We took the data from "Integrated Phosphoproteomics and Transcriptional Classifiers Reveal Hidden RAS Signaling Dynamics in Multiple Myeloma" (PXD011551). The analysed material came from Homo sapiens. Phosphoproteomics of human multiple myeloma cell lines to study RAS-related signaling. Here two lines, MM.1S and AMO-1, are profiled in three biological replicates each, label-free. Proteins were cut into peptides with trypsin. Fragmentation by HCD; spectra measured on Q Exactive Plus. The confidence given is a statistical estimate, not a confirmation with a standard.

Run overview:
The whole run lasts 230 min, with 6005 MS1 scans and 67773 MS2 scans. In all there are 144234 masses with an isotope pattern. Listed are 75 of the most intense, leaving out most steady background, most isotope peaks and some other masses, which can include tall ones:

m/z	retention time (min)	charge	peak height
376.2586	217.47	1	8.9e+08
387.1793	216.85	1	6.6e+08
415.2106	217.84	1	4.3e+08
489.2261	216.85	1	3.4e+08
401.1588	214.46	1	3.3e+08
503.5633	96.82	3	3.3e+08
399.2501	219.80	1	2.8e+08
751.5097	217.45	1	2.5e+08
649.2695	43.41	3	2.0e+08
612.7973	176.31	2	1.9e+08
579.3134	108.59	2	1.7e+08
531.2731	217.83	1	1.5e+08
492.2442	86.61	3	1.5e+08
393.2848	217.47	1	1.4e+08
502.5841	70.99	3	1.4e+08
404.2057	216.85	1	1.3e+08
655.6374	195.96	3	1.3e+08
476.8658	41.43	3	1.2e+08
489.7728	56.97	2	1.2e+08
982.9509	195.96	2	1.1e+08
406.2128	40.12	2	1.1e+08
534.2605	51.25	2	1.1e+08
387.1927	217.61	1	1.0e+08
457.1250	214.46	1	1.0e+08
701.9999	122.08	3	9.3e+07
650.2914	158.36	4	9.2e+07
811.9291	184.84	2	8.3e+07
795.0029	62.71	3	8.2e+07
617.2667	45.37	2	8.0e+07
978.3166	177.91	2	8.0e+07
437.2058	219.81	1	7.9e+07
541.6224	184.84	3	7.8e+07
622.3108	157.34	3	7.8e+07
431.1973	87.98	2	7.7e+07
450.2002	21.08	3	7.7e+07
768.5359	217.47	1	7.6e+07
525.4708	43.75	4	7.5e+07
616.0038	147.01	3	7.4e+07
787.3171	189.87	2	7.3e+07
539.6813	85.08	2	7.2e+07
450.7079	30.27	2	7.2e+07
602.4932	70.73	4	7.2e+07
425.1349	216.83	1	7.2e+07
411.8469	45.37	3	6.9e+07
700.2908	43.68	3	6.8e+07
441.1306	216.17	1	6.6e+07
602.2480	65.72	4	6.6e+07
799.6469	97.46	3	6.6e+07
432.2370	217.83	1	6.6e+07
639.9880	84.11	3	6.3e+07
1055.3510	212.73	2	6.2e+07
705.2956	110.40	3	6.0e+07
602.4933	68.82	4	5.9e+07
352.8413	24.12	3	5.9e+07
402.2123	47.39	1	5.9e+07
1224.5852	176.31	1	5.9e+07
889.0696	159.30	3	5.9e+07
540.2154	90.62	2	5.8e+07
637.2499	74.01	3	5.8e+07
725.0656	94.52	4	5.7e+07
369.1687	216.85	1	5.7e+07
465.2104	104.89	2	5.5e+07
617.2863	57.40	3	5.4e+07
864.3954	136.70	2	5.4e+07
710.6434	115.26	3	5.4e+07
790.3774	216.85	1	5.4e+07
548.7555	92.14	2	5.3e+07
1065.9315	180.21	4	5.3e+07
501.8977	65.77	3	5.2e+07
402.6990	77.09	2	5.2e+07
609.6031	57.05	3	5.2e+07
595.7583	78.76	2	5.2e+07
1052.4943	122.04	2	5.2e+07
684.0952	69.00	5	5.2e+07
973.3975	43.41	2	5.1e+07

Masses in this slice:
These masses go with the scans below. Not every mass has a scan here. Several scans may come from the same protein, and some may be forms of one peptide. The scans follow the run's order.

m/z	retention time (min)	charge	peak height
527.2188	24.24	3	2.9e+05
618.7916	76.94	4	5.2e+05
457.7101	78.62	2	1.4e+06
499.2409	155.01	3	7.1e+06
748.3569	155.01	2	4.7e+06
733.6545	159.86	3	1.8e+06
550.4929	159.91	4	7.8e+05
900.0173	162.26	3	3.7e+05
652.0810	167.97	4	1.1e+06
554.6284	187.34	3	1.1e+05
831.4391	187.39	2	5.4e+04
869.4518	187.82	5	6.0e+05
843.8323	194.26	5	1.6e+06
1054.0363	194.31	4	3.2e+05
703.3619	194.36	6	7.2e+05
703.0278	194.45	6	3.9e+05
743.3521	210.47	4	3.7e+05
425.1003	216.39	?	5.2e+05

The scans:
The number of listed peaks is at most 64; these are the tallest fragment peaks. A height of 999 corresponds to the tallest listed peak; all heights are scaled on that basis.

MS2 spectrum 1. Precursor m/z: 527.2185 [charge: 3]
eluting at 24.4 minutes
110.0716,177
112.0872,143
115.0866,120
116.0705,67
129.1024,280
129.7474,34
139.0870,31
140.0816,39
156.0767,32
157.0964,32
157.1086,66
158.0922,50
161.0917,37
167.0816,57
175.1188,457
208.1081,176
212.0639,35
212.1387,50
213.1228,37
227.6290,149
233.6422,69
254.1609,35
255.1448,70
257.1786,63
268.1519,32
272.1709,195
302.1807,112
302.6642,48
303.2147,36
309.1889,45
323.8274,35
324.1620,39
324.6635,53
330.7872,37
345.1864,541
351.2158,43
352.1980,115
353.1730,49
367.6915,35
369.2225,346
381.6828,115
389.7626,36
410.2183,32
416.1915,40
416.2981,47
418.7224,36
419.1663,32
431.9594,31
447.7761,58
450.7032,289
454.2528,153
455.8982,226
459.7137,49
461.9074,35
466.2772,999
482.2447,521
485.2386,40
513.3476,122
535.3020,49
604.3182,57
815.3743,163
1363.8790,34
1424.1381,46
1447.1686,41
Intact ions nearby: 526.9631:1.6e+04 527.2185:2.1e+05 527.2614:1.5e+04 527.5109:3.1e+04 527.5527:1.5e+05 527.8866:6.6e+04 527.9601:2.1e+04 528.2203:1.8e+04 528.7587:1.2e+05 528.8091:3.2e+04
Fragment annotation:
m/z 175.1188: y1 +R
m/z 272.1709: y2 +P
m/z 369.2225: y3 +P
m/z 466.2772: y4 +P
m/z 233.6422: y4^2
m/z 345.1864: b3 +STR
m/z 482.2447: b4 +H
m/z 157.1086: y1-18
m/z 158.0922: y1-17
m/z 254.1609: y2-18
m/z 255.1448: y2-17
m/z 351.2158: y3-18
m/z 352.1980: y3-17
m/z 535.3020: y5-98
m/z 268.1519: y5-98^2
m/z 324.6635: b6-98^2
m/z 353.1730: b7-98^2
m/z 381.6828: b8-98^2
m/z 161.0917: a2
m/z 454.2528: a4
m/z 110.0716: imm H
m/z 112.0872: imm R-17
Proposed peptide: STRHPS(+79.97)GGSS(+79.97)PPPR
Confidence: firm

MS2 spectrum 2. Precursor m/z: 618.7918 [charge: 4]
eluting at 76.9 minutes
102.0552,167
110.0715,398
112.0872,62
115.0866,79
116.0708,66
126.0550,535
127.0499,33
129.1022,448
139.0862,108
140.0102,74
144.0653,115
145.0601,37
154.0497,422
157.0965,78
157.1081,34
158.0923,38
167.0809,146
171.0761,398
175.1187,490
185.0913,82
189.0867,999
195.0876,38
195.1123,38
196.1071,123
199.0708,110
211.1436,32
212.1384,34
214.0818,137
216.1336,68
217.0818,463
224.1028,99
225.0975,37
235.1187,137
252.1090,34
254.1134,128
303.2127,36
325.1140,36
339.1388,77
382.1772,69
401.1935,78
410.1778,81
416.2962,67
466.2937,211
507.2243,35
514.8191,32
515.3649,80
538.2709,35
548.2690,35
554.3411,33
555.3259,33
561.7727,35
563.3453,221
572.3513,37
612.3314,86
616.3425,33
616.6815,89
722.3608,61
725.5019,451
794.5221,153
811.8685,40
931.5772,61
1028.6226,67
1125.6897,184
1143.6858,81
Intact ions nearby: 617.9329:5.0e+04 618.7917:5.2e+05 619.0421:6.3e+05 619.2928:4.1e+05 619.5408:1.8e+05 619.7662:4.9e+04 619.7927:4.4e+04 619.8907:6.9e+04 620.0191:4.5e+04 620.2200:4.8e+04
Fragment annotation:
m/z 175.1187: y1 +R
m/z 303.2127: y2 +K
m/z 416.2962: y3 +L
m/z 515.3649: y4 +V
m/z 725.5019: y6 +PL
m/z 612.3314: y10^2
m/z 217.0818: b2 +SE
m/z 157.1081: y1-18
m/z 158.0923: y1-17
m/z 794.5221: y7-98
m/z 931.5772: y8-98
m/z 466.2937: y8-98^2
m/z 514.8191: y9-98^2
m/z 1125.6897: y10-98
m/z 563.3453: y10-98^2
m/z 199.0708: b2-18
m/z 189.0867: a2
m/z 127.0499: internal SG-18
m/z 145.0601: internal SG
m/z 157.0965: internal PS-28
m/z 167.0809: internal PS-18
m/z 185.0913: internal PS
m/z 195.0876: internal GH
m/z 195.1123: internal PP
m/z 211.1436: internal PL
m/z 216.1336: internal SK
m/z 225.0975: internal HS
m/z 235.1187: internal PH
m/z 252.1090: internal GGH
m/z 339.1388: internal GGHS
m/z 102.0552: imm E
m/z 110.0715: imm H
m/z 112.0872: imm R-17
Proposed peptide: SESGS(+79.97)PSAGGHSKPPHS(+79.97)PLVLKR
Confidence: tentative
Runners-up: SESGSPS(+79.97)AGGHSKPPHS(+79.97)PLVLKR - speculative; SES(+79.97)GSPSAGGHSKPPHS(+79.97)PLVLKR - speculative; SESGSPSAGGHS(+79.97)KPPHS(+79.97)PLVLKR - speculative
Positional isomers that this scan does not fully resolve.

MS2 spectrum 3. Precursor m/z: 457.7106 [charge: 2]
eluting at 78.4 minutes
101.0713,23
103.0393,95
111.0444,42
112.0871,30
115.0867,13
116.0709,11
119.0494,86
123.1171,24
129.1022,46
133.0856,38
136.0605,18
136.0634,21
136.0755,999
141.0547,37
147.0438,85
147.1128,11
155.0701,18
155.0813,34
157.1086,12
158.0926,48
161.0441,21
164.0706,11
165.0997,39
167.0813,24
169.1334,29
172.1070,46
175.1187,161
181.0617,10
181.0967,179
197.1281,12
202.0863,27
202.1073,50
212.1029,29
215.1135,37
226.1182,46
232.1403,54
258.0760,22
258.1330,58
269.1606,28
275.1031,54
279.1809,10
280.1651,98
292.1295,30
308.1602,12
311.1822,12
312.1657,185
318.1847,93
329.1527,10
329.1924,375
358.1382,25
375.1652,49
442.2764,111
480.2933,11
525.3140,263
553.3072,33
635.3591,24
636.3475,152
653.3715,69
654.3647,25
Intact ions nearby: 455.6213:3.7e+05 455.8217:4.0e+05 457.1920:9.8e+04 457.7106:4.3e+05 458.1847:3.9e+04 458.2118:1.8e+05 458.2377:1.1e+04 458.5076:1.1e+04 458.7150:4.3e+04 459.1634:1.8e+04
Fragment annotation:
m/z 175.1187: y1 +R
m/z 232.1403: y2 +G
m/z 329.1924: y3 +P
m/z 442.2764: y4 +L
m/z 292.1295: b2 +YQ
m/z 157.1086: y1-18
m/z 158.0926: y1-17
m/z 215.1135: y2-17
m/z 311.1822: y3-18
m/z 312.1657: y3-17
m/z 525.3140: y5-98
m/z 653.3715: y6-98
m/z 275.1031: b2-17
m/z 375.1652: b3-98
m/z 155.0813: internal PG
m/z 101.0713: imm Q
m/z 112.0871: imm R-17
m/z 136.0755: imm Y
Proposed peptide: YQT(+79.97)LPGR
Confidence: firm

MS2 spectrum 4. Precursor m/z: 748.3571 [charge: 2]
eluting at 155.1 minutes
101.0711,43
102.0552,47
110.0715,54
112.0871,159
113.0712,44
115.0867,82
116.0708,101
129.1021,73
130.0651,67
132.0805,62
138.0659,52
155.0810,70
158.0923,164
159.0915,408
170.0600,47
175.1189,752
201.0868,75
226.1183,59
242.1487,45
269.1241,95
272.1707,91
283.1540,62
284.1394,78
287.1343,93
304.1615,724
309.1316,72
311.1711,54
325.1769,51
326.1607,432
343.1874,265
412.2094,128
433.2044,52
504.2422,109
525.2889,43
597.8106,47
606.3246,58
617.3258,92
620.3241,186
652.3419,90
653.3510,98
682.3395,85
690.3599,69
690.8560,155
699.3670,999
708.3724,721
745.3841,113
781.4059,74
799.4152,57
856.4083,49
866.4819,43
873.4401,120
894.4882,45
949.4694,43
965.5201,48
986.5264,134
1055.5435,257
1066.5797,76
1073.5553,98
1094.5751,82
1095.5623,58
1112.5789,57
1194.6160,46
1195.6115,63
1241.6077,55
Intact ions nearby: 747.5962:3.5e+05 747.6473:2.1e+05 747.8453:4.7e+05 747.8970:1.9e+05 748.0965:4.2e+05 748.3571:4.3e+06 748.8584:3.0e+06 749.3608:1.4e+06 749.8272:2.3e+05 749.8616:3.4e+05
Fragment annotation:
m/z 175.1189: y1 +R
m/z 304.1615: y2 +E
m/z 433.2044: y3 +E
m/z 504.2422: y4 +A
m/z 617.3258: y5 +L
m/z 745.3841: y6 +Q
m/z 873.4401: y7 +Q
m/z 986.5264: y8 +L
m/z 343.1874: b2 +WR
m/z 158.0923: y1-17
m/z 287.1343: y2-17
m/z 856.4083: y7-17
m/z 1055.5435: y9-98
m/z 606.3246: y10-98^2
m/z 325.1769: b2-18
m/z 326.1607: b2-17
m/z 412.2094: b3-98
m/z 525.2889: b4-98
m/z 653.3510: b5-98
m/z 781.4059: b6-98
m/z 894.4882: b7-98
m/z 1094.5751: b9-98
m/z 699.3670: p-98^2
m/z 201.0868: internal AE
m/z 242.1487: internal LQ
m/z 101.0711: imm Q
m/z 102.0552: imm E
m/z 112.0871: imm R-17
m/z 159.0915: imm W
Proposed peptide: WRS(+79.97)LQQLAEER
Confidence: firm

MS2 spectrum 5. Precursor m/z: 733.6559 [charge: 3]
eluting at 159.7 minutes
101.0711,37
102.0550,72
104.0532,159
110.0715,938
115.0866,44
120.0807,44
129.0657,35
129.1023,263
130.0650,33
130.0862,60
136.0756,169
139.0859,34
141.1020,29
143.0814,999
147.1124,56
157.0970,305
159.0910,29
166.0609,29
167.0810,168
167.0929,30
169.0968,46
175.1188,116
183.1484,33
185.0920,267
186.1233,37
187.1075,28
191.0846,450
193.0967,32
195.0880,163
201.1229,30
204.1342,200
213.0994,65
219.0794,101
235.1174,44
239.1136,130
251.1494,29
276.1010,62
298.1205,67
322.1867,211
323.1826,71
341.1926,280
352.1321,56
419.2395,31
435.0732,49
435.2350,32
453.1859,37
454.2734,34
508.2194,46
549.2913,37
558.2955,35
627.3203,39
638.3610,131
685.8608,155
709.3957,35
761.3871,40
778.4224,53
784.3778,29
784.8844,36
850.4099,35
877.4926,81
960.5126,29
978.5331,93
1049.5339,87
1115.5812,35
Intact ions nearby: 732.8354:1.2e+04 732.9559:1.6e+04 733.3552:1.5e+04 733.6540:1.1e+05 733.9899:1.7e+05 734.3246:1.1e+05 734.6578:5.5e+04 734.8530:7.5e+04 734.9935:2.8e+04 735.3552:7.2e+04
Fragment annotation:
m/z 147.1124: y1 +K
m/z 204.1342: y2 +G
m/z 341.1926: y3 +H
m/z 454.2734: y4 +L
m/z 638.3610: y6 +PS
m/z 709.3957: y7 +A
m/z 219.0794: b2 +SM
m/z 129.1023: y1-18
m/z 130.0862: y1-17
m/z 186.1233: y2-18
m/z 187.1075: y2-17
m/z 323.1826: y3-18
m/z 778.4224: y8-98
m/z 877.4926: y9-98
m/z 978.5331: y10-98
m/z 558.2955: y11-98^2
m/z 298.1205: b3-18
m/z 191.0846: a2
m/z 141.1020: internal AP-28
m/z 157.0970: internal PS-28
m/z 167.0810: internal PS-18
m/z 167.0929: internal HG-28
m/z 169.0968: internal AP
m/z 185.0920: internal PS
m/z 195.0880: internal HG
m/z 201.1229: internal TV
m/z 239.1136: internal TH
m/z 251.1494: internal LH
m/z 276.1010: internal SMG
m/z 352.1321: internal MGY
m/z 435.2350: internal PSLH
m/z 104.0532: imm M
m/z 110.0715: imm H
m/z 136.0756: imm Y
Proposed peptide: SMPSMGYMTHTVS(+79.97)APSLHGK
Confidence: firm

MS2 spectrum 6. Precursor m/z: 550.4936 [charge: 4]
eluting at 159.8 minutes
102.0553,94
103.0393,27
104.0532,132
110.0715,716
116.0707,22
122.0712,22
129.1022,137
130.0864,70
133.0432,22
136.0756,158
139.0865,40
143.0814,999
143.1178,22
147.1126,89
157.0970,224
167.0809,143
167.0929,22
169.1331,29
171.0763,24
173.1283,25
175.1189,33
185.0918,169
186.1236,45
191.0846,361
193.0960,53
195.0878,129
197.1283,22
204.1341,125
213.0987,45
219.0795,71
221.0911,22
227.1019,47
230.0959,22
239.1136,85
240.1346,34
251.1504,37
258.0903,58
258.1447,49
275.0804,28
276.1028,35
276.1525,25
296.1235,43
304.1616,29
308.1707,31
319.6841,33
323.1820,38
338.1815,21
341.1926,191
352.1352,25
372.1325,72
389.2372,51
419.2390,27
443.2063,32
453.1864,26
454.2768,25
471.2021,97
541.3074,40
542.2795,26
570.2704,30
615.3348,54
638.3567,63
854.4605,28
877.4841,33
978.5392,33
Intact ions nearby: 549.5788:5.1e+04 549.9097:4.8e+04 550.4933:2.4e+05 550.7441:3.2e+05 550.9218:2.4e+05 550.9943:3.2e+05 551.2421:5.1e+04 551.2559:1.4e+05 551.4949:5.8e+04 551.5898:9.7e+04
The same neutral mass as scan 5, in a different charge state and at about the same time. Shared peaks include that scan's b2, y1, y2, y3, y4 and y6.
Fragment annotation:
m/z 147.1126: y1 +K
m/z 204.1341: y2 +G
m/z 341.1926: y3 +H
m/z 454.2768: y4 +L
m/z 541.3074: y5 +S
m/z 638.3567: y6 +P
m/z 319.6841: y6^2
m/z 219.0795: b2 +SM
m/z 129.1022: y1-18
m/z 130.0864: y1-17
m/z 186.1236: y2-18
m/z 323.1820: y3-18
m/z 877.4841: y9-98
m/z 978.5392: y10-98
m/z 191.0846: a2
m/z 258.0903: internal SMG-18
m/z 276.1028: internal SMG
m/z 308.1707: internal LHG
m/z 338.1815: internal HTV
m/z 471.2021: internal MTHT
m/z 104.0532: imm M
m/z 110.0715: imm H
m/z 136.0756: imm Y
Proposed peptide: SMPSMGYMTHTVS(+79.97)APSLHGK
Confidence: fair
Runners-up: SMPSMGYMTHT(+79.97)VSAPSLHGK - speculative; SMPS(+79.97)MGYMTHTVSAPSLHGK - speculative
Positional isomers that this scan does not fully resolve.

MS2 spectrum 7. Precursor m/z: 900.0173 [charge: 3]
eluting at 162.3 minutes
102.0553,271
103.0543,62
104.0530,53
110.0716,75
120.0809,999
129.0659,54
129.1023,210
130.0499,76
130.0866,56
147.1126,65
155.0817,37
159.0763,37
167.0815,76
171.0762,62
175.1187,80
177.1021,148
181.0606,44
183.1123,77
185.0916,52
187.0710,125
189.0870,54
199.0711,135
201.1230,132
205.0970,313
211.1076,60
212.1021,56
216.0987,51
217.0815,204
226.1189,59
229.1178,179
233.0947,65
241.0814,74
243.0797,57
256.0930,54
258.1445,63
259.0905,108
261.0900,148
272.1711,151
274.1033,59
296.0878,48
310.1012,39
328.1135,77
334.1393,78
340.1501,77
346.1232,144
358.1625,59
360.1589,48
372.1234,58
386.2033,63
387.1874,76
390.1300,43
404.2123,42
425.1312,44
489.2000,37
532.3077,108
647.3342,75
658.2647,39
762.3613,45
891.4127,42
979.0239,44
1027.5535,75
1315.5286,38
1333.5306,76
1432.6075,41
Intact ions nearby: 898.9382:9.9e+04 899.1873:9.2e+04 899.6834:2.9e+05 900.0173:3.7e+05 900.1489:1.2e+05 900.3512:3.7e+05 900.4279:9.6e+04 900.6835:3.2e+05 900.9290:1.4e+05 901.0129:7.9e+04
Fragment annotation: nothing assigned
Proposed peptide: no confident match

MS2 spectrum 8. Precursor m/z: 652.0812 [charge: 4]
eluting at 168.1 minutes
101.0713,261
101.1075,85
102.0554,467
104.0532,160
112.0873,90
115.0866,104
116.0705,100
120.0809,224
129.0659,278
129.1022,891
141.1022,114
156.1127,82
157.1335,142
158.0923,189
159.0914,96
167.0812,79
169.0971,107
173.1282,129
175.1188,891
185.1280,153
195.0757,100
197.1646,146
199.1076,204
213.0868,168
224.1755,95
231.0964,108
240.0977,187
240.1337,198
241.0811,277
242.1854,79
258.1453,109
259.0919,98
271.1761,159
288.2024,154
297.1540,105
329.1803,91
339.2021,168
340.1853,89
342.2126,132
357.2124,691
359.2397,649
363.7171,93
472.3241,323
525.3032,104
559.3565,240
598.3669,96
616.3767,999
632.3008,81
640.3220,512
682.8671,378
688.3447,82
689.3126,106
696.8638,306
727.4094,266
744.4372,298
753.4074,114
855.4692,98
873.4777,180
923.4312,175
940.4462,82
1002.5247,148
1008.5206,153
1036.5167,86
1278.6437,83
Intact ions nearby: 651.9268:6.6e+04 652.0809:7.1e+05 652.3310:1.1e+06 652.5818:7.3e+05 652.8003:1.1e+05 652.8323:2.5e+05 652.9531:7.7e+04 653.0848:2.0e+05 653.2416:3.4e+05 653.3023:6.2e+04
Fragment annotation:
m/z 175.1188: y1 +R
m/z 288.2024: y2 +L
m/z 359.2397: y3 +A
m/z 472.3241: y4 +I
m/z 559.3565: y5 +S
m/z 616.3767: y6 +G
m/z 744.4372: y7 +Q
m/z 873.4777: y8 +E
m/z 1002.5247: y9 +E
m/z 242.1854: b2 +KL
m/z 357.2124: b3 +D
m/z 525.3032: b5 +PA
m/z 689.3126: b12^2
m/z 158.0923: y1-17
m/z 271.1761: y2-17
m/z 342.2126: y3-17
m/z 598.3669: y6-18
m/z 727.4094: y7-17
m/z 363.7171: y7-18^2
m/z 855.4692: y8-18
m/z 224.1755: b2-18
m/z 339.2021: b3-18
m/z 340.1853: b3-17
m/z 640.3220: b12-98^2
m/z 696.8638: b13-98^2
m/z 753.4074: b14-98^2
m/z 101.1075: a1
m/z 141.1022: internal PA-28
m/z 157.1335: internal IA-28
m/z 169.0971: internal PA
m/z 185.1280: internal IA
m/z 213.0868: internal DP
m/z 231.0964: internal EE-28
m/z 240.1337: internal GSI-18
m/z 241.0811: internal EE-18
m/z 258.1453: internal GSI
m/z 259.0919: internal EE
m/z 297.1540: internal PAQ
m/z 329.1803: internal GSIA
m/z 101.0713: imm Q
m/z 102.0554: imm E
m/z 112.0873: imm R-17
Proposed peptide: KLDPAQS(+79.97)ASRENLLEEQGSIALR
Confidence: fair
Runners-up: KLDPAQSAS(+79.97)RENLLEEQGSIALR - speculative
Positional isomers that this scan does not fully resolve.

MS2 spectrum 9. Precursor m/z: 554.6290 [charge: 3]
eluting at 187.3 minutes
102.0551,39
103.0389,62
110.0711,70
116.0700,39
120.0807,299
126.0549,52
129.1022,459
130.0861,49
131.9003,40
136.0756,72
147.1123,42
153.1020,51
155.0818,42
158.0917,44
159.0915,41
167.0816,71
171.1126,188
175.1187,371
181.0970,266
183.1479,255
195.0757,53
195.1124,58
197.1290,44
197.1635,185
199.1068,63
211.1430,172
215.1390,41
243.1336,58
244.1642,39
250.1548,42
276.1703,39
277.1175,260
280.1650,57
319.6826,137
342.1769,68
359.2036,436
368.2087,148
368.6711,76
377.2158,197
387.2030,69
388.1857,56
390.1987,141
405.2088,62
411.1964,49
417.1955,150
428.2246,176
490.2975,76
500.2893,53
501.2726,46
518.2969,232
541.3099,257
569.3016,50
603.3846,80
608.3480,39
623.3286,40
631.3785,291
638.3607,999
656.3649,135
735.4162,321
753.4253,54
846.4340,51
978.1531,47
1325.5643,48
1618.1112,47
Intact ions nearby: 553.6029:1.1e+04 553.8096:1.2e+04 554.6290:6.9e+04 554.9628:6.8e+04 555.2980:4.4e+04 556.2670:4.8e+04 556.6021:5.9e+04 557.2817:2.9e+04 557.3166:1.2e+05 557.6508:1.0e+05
Fragment annotation:
m/z 175.1187: y1 +R
m/z 359.2036: y3 +PS
m/z 368.6711: y6^2 +PLS(+79.97)
m/z 417.1955: y7^2 +P
m/z 276.1703: b2 +KF
m/z 405.2088: b3 +E
m/z 518.2969: b4 +L
m/z 631.3785: b5 +L
m/z 158.0917: y1-17
m/z 342.1769: y3-17
m/z 428.2246: y4-98
m/z 541.3099: y5-98
m/z 638.3607: y6-98
m/z 319.6826: y6-98^2
m/z 735.4162: y7-98
m/z 368.2087: y7-98^2
m/z 387.2030: b3-18
m/z 388.1857: b3-17
m/z 500.2893: b4-18
m/z 501.2726: b4-17
m/z 377.2158: a3
m/z 490.2975: a4
m/z 603.3846: a5
m/z 171.1126: internal PT-28
m/z 181.0970: internal PT-18
m/z 183.1479: internal LP-28
m/z 195.1124: internal PP
m/z 199.1068: internal PT
m/z 211.1430: internal LP
m/z 215.1390: internal EL-28
m/z 243.1336: internal EL
m/z 277.1175: internal FE
m/z 390.1987: internal FEL
m/z 102.0551: imm E
m/z 120.0807: imm F
Proposed peptide: KFELLPTPPLS(+79.97)PSR
Confidence: firm

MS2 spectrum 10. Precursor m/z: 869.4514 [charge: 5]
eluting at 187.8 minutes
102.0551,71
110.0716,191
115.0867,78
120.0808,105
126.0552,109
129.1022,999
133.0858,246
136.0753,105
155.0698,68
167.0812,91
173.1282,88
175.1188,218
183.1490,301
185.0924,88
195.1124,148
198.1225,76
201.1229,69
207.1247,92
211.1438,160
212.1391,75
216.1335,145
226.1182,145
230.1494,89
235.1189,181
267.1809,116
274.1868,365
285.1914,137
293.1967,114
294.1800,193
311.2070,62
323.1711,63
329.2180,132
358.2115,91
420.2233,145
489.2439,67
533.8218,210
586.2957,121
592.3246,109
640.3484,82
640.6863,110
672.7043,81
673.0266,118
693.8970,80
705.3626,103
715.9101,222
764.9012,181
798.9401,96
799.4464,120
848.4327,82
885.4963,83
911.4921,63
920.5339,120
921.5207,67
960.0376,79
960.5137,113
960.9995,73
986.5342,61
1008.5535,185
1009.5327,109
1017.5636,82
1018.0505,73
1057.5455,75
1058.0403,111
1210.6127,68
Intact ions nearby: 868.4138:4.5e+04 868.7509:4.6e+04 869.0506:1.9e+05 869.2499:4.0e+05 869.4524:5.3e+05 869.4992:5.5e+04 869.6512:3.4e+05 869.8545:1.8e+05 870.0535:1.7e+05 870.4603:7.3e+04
Fragment annotation:
m/z 175.1188: y1 +R
m/z 274.1868: y2 +V
m/z 533.8218: y9^2
m/z 764.9012: y13^2
m/z 230.1494: b2 +KT
m/z 329.2180: b3 +V
m/z 920.5339: b8
m/z 715.9101: y13-98^2
m/z 1057.5455: y19-98^2
m/z 212.1391: b2-18
m/z 311.2070: b3-18
m/z 294.1800: internal PPV
m/z 323.1711: internal PPQ
m/z 358.2115: internal PLF
m/z 420.2233: internal PPPQ
m/z 592.3246: internal PLFPH
m/z 102.0551: imm E
m/z 110.0716: imm H
m/z 120.0808: imm F
m/z 1058.0403: y19-98^2 isotope
Proposed peptide: KTVPLFPHPPVPSLSTSESKPPPQPS(+79.97)PPTS(+79.97)PVRTPLEVR selected as M+2
Confidence: speculative
Runners-up: KTVPLFPHPPVPSLSTSES(+79.97)KPPPQPSPPTS(+79.97)PVRTPLEVR selected as M+2 - speculative
Positional isomers that this scan does not fully resolve.

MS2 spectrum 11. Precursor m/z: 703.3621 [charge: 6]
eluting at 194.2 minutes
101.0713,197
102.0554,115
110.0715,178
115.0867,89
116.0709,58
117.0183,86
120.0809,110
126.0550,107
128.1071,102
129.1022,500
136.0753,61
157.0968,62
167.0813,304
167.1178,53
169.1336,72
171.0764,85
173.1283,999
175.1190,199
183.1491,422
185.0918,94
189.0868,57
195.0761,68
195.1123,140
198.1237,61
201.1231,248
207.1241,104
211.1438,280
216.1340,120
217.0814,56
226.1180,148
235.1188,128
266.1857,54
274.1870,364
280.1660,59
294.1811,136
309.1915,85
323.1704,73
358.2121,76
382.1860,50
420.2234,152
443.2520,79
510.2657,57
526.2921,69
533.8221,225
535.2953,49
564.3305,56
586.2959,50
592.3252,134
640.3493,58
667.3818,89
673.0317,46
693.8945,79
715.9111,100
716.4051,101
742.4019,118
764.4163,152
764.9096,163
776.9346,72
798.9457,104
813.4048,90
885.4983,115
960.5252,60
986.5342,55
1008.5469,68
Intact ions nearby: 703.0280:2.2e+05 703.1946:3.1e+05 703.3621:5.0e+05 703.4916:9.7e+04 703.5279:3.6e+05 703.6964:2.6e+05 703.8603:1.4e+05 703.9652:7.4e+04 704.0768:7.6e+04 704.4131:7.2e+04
Fragment annotation:
m/z 175.1190: y1 +R
m/z 274.1870: y2 +V
m/z 533.8221: y9^2
m/z 510.2657: y13^3
m/z 201.1231: b2 +TV
m/z 986.5342: b9
m/z 667.3818: y12-98^2
m/z 715.9111: y13-98^2
m/z 280.1660: b3-18
m/z 776.9346: b15-18^2
m/z 173.1283: a2
m/z 294.1811: internal PPV
m/z 323.1704: internal PPQ
m/z 358.2121: internal PLF
m/z 382.1860: internal FPH
m/z 420.2234: internal PPPQ
m/z 592.3252: internal PLFPH
m/z 101.0713: imm Q
m/z 102.0554: imm E
m/z 110.0715: imm H
m/z 120.0809: imm F
Proposed peptide: TVPLFPHPPVPSLSTSESKPPPQPS(+79.97)PPTS(+79.97)PVRTPLEVR selected as M+2
Confidence: speculative
Runners-up: TVPLFPHPPVPS(+79.97)LSTSESKPPPQPSPPTS(+79.97)PVRTPLEVR selected as M+2 - speculative; TVPLFPHPPVPSLSTSES(+79.97)KPPPQPSPPTS(+79.97)PVRTPLEVR selected as M+2 - speculative; TVPLFPHPPVPSLS(+79.97)TSESKPPPQPSPPTS(+79.97)PVRTPLEVR selected as M+2 - speculative
Positional isomers that this scan does not fully resolve.

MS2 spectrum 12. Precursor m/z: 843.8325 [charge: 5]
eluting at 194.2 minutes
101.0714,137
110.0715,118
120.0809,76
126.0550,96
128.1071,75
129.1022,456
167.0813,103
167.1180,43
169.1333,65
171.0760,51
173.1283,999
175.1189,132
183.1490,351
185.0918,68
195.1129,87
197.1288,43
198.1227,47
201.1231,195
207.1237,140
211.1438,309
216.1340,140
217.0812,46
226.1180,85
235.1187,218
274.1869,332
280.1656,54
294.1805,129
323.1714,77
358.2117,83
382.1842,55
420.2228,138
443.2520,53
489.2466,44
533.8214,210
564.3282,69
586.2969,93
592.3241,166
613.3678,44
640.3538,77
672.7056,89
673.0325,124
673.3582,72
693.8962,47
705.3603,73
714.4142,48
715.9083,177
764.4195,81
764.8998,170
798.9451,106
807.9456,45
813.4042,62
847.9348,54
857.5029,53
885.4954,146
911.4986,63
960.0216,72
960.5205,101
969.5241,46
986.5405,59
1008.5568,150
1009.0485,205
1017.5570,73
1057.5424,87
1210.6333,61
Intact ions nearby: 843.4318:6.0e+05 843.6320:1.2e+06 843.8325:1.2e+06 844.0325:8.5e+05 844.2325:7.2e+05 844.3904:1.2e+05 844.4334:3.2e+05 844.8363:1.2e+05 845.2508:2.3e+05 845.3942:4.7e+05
Fragment annotation:
m/z 175.1189: y1 +R
m/z 274.1869: y2 +V
m/z 613.3678: y5 +PLE
m/z 714.4142: y6 +T
m/z 533.8214: y9^2 +PVR
m/z 764.8998: y13^2
m/z 201.1231: b2 +TV
m/z 986.5405: b9
m/z 715.9083: y13-98^2
m/z 847.9348: y15-98^2
m/z 1057.5424: y19-98^2
m/z 280.1656: b3-18
m/z 173.1283: a2
m/z 294.1805: internal PPV
m/z 323.1714: internal PPQ
m/z 358.2117: internal PLF
m/z 382.1842: internal FPH
m/z 420.2228: internal PPPQ
m/z 592.3241: internal PLFPH
m/z 101.0714: imm Q
m/z 110.0715: imm H
m/z 120.0809: imm F
Proposed peptide: TVPLFPHPPVPSLSTSESKPPPQPS(+79.97)PPTS(+79.97)PVRTPLEVR selected as M+2
Confidence: tentative
Runners-up: TVPLFPHPPVPSLSTSESKPPPQPS(+79.97)PPT(+79.97)SPVRTPLEVR selected as M+2 - speculative; TVPLFPHPPVPS(+79.97)LSTSESKPPPQPSPPTS(+79.97)PVRTPLEVR selected as M+2 - speculative; TVPLFPHPPVPSLSTSES(+79.97)KPPPQPSPPTS(+79.97)PVRTPLEVR selected as M+2 - speculative
Positional isomers that this scan does not fully resolve.

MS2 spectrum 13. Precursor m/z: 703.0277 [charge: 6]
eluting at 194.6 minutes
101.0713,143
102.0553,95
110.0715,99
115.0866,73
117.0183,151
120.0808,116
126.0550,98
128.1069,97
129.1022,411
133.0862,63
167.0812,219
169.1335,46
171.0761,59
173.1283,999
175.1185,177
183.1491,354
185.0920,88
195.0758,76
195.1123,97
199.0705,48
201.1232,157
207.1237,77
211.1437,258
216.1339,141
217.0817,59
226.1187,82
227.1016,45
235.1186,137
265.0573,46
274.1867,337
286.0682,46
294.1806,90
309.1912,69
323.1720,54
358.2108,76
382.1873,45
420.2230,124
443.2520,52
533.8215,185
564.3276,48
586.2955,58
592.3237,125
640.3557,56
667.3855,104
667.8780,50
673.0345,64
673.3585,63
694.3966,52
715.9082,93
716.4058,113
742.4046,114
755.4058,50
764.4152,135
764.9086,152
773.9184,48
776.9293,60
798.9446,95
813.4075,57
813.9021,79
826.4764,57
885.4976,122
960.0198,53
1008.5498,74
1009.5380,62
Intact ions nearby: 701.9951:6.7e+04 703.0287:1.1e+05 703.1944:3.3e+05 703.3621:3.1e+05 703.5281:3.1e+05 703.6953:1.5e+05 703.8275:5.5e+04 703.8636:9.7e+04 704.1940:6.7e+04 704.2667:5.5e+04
Fragment annotation:
m/z 175.1185: y1 +R
m/z 274.1867: y2 +V
m/z 533.8215: y9^2
m/z 201.1232: b2 +TV
m/z 667.3855: y12-98^2
m/z 715.9082: y13-98^2
m/z 776.9293: b15-98^2
m/z 173.1283: a2
m/z 294.1806: internal PPV
m/z 323.1720: internal PPQ
m/z 358.2108: internal PLF
m/z 382.1873: internal FPH
m/z 420.2230: internal PPPQ
m/z 592.3237: internal PLFPH
m/z 101.0713: imm Q
m/z 102.0553: imm E
m/z 110.0715: imm H
m/z 120.0808: imm F
m/z 716.4058: y13-98^2 isotope
Proposed peptide: TVPLFPHPPVPS(+79.97)LSTSESKPPPQPSPPTS(+79.97)PVRTPLEVR
Confidence: speculative
Runners-up: TVPLFPHPPVPSLSTSESKPPPQPS(+79.97)PPTS(+79.97)PVRTPLEVR - speculative; TVPLFPHPPVPSLS(+79.97)TSESKPPPQPSPPTS(+79.97)PVRTPLEVR - speculative; TVPLFPHPPVPSLSTSES(+79.97)KPPPQPSPPTS(+79.97)PVRTPLEVR - speculative
Positional isomers that this scan does not fully resolve.

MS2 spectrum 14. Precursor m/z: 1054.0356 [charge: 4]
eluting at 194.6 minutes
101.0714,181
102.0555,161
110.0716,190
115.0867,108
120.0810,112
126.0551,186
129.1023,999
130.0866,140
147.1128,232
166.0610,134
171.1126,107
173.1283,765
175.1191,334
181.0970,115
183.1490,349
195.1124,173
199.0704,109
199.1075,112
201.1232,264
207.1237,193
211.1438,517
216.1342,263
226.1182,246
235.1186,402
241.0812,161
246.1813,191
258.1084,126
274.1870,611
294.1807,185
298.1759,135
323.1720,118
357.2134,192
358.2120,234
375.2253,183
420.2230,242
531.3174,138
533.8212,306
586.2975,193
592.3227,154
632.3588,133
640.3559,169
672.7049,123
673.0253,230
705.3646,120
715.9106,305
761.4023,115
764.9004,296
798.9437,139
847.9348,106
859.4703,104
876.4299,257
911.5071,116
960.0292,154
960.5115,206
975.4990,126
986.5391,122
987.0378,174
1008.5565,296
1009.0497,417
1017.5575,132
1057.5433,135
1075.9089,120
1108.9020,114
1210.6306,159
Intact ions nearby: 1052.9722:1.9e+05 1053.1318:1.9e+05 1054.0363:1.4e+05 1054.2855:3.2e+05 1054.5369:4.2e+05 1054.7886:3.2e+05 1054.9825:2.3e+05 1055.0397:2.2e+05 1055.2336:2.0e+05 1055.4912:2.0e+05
Fragment annotation:
m/z 175.1191: y1 +R
m/z 274.1870: y2 +V
m/z 533.8212: y9^2
m/z 764.9004: y13^2
m/z 201.1232: b2 +TV
m/z 298.1759: b3 +P
m/z 986.5391: b9
m/z 715.9106: y13-98^2
m/z 847.9348: y15-98^2
m/z 1057.5433: y19-98^2
m/z 173.1283: a2
m/z 294.1807: internal PPV
m/z 323.1720: internal PPQ
m/z 358.2120: internal PLF
m/z 420.2230: internal PPPQ
m/z 592.3227: internal PLFPH
m/z 101.0714: imm Q
m/z 102.0555: imm E
m/z 110.0716: imm H
m/z 120.0810: imm F
Proposed peptide: TVPLFPHPPVPSLSTSESKPPPQPS(+79.97)PPTS(+79.97)PVRTPLEVR
Confidence: fair
Runners-up: TVPLFPHPPVPSLSTSESKPPPQPS(+79.97)PPT(+79.97)SPVRTPLEVR - speculative
Positional isomers that this scan does not fully resolve.

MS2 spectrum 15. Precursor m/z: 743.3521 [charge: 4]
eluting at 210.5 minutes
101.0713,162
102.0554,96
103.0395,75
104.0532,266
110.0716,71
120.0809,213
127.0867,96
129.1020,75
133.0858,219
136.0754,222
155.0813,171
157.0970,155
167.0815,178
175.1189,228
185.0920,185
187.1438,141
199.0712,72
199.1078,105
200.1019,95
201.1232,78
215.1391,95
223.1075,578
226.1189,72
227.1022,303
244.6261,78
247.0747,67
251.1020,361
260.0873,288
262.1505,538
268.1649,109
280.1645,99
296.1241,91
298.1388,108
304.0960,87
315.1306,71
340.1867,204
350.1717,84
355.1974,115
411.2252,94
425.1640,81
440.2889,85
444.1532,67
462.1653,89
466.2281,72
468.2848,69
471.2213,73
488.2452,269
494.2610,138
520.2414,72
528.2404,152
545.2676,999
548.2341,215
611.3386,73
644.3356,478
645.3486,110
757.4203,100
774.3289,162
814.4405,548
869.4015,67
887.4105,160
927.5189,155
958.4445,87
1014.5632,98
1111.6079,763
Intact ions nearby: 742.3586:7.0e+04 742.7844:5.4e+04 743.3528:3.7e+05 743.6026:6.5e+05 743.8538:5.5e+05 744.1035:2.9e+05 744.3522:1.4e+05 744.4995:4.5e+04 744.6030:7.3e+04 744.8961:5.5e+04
Fragment annotation:
m/z 175.1189: y1 +R
m/z 262.1505: y2 +S
m/z 488.2452: y4 +PE
m/z 244.6261: y4^2
m/z 545.2676: y5 +G
m/z 644.3356: y6 +V
m/z 757.4203: y7 +L
m/z 814.4405: y8 +G
m/z 927.5189: y9 +L
m/z 1014.5632: y10 +S
m/z 1111.6079: y11 +P
m/z 251.1020: b2 +SY
m/z 350.1717: b3 +V
m/z 471.2213: y4-17
m/z 528.2404: y5-17
m/z 548.2341: b5-98
m/z 774.3289: b7-98
m/z 887.4105: b8-98
m/z 958.4445: b9-98
m/z 223.1075: a2
m/z 127.0867: internal GP-28
m/z 129.1020: internal VG-28
m/z 155.0813: internal GP
m/z 157.0970: internal VG
m/z 167.0815: internal PS-18
m/z 185.0920: internal PS
m/z 187.1438: internal TL-28
m/z 199.1078: internal EP-28
m/z 200.1019: internal AQ
m/z 201.1232: internal LS
m/z 215.1391: internal TL
m/z 226.1189: internal QP
m/z 227.1022: internal EP
m/z 247.0747: internal DM
m/z 260.0873: internal SGD
m/z 304.0960: internal GDM
m/z 340.1867: internal PEL
m/z 355.1974: internal PSLG
m/z 411.2252: internal PELA
m/z 101.0713: imm Q
m/z 102.0554: imm E
m/z 104.0532: imm M
m/z 136.0754: imm Y
Proposed peptide: SYVS(+79.97)EPELATLSGDMAQPSLGLVGPESR
Confidence: good
Runners-up: SYVSEPELATLS(+79.97)GDMAQPSLGLVGPESR - speculative
Positional isomers that this scan does not fully resolve.

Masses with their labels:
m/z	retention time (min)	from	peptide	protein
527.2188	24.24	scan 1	STRHPS(+79.97)GGSS(+79.97)PPPR	PLEKHA7
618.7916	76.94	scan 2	SESGS(+79.97)PSAGGHSKPPHS(+79.97)PLVLKR (site uncertain)	MYC
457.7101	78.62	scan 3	YQT(+79.97)LPGR	PLEKHA7
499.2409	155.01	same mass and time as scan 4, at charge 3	WRS(+79.97)LQQLAEER	SPTAN1
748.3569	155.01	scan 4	WRS(+79.97)LQQLAEER	SPTAN1
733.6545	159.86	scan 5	SMPSMGYMTHTVS(+79.97)APSLHGK	PLEKHA7
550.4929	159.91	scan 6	SMPSMGYMTHTVS(+79.97)APSLHGK (site uncertain)	PLEKHA7
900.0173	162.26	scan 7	unassigned	-
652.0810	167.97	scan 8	KLDPAQS(+79.97)ASRENLLEEQGSIALR (site uncertain)	SPTAN1
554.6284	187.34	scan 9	KFELLPTPPLS(+79.97)PSR	MYC (or a close relative)
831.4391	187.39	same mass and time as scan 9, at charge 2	KFELLPTPPLS(+79.97)PSR	MYC (or a close relative)
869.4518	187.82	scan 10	KTVPLFPHPPVPSLSTSESKPPPQPS(+79.97)PPTS(+79.97)PVRTPLEVR selected as M+2 (only a guess)	PLEKHA7, if the peptide is right
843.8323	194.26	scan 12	TVPLFPHPPVPSLSTSESKPPPQPS(+79.97)PPTS(+79.97)PVRTPLEVR selected as M+2 (uncertain)	PLEKHA7, if the peptide is right
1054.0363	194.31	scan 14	TVPLFPHPPVPSLSTSESKPPPQPS(+79.97)PPTS(+79.97)PVRTPLEVR (uncertain)	PLEKHA7, if the peptide is right
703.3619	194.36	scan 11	TVPLFPHPPVPSLSTSESKPPPQPS(+79.97)PPTS(+79.97)PVRTPLEVR selected as M+2 (only a guess)	PLEKHA7, if the peptide is right
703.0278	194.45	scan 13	TVPLFPHPPVPS(+79.97)LSTSESKPPPQPSPPTS(+79.97)PVRTPLEVR (only a guess)	PLEKHA7, if the peptide is right
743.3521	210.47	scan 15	SYVS(+79.97)EPELATLSGDMAQPSLGLVGPESR (site uncertain)	PLEKHA7
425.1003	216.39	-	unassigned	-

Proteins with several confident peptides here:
- Scans 1, 3, 5, 6 and 15: 4 peptides of Pleckstrin homology domain-containing family A member 7 (PLEKHA7, Q6IQ23). These scans cover residues 476-489, 631-650 and 983-1017 of its 1121 residues. Scans 10, 11, 12, 13 and 14 may belong here too.
- Scans 2 and 9: 2 peptides of Myc proto-oncogene protein (MYC, P01106). These scans cover residues 67-80 and 292-314 of its 454 residues. 1 of the peptides could also come from a close relative.
- Scans 4 and 8: 2 peptides of Spectrin alpha chain, non-erythrocytic 1 (SPTAN1, Q13813). These scans cover residues 1023-1045 and 1215-1225 of its 2472 residues.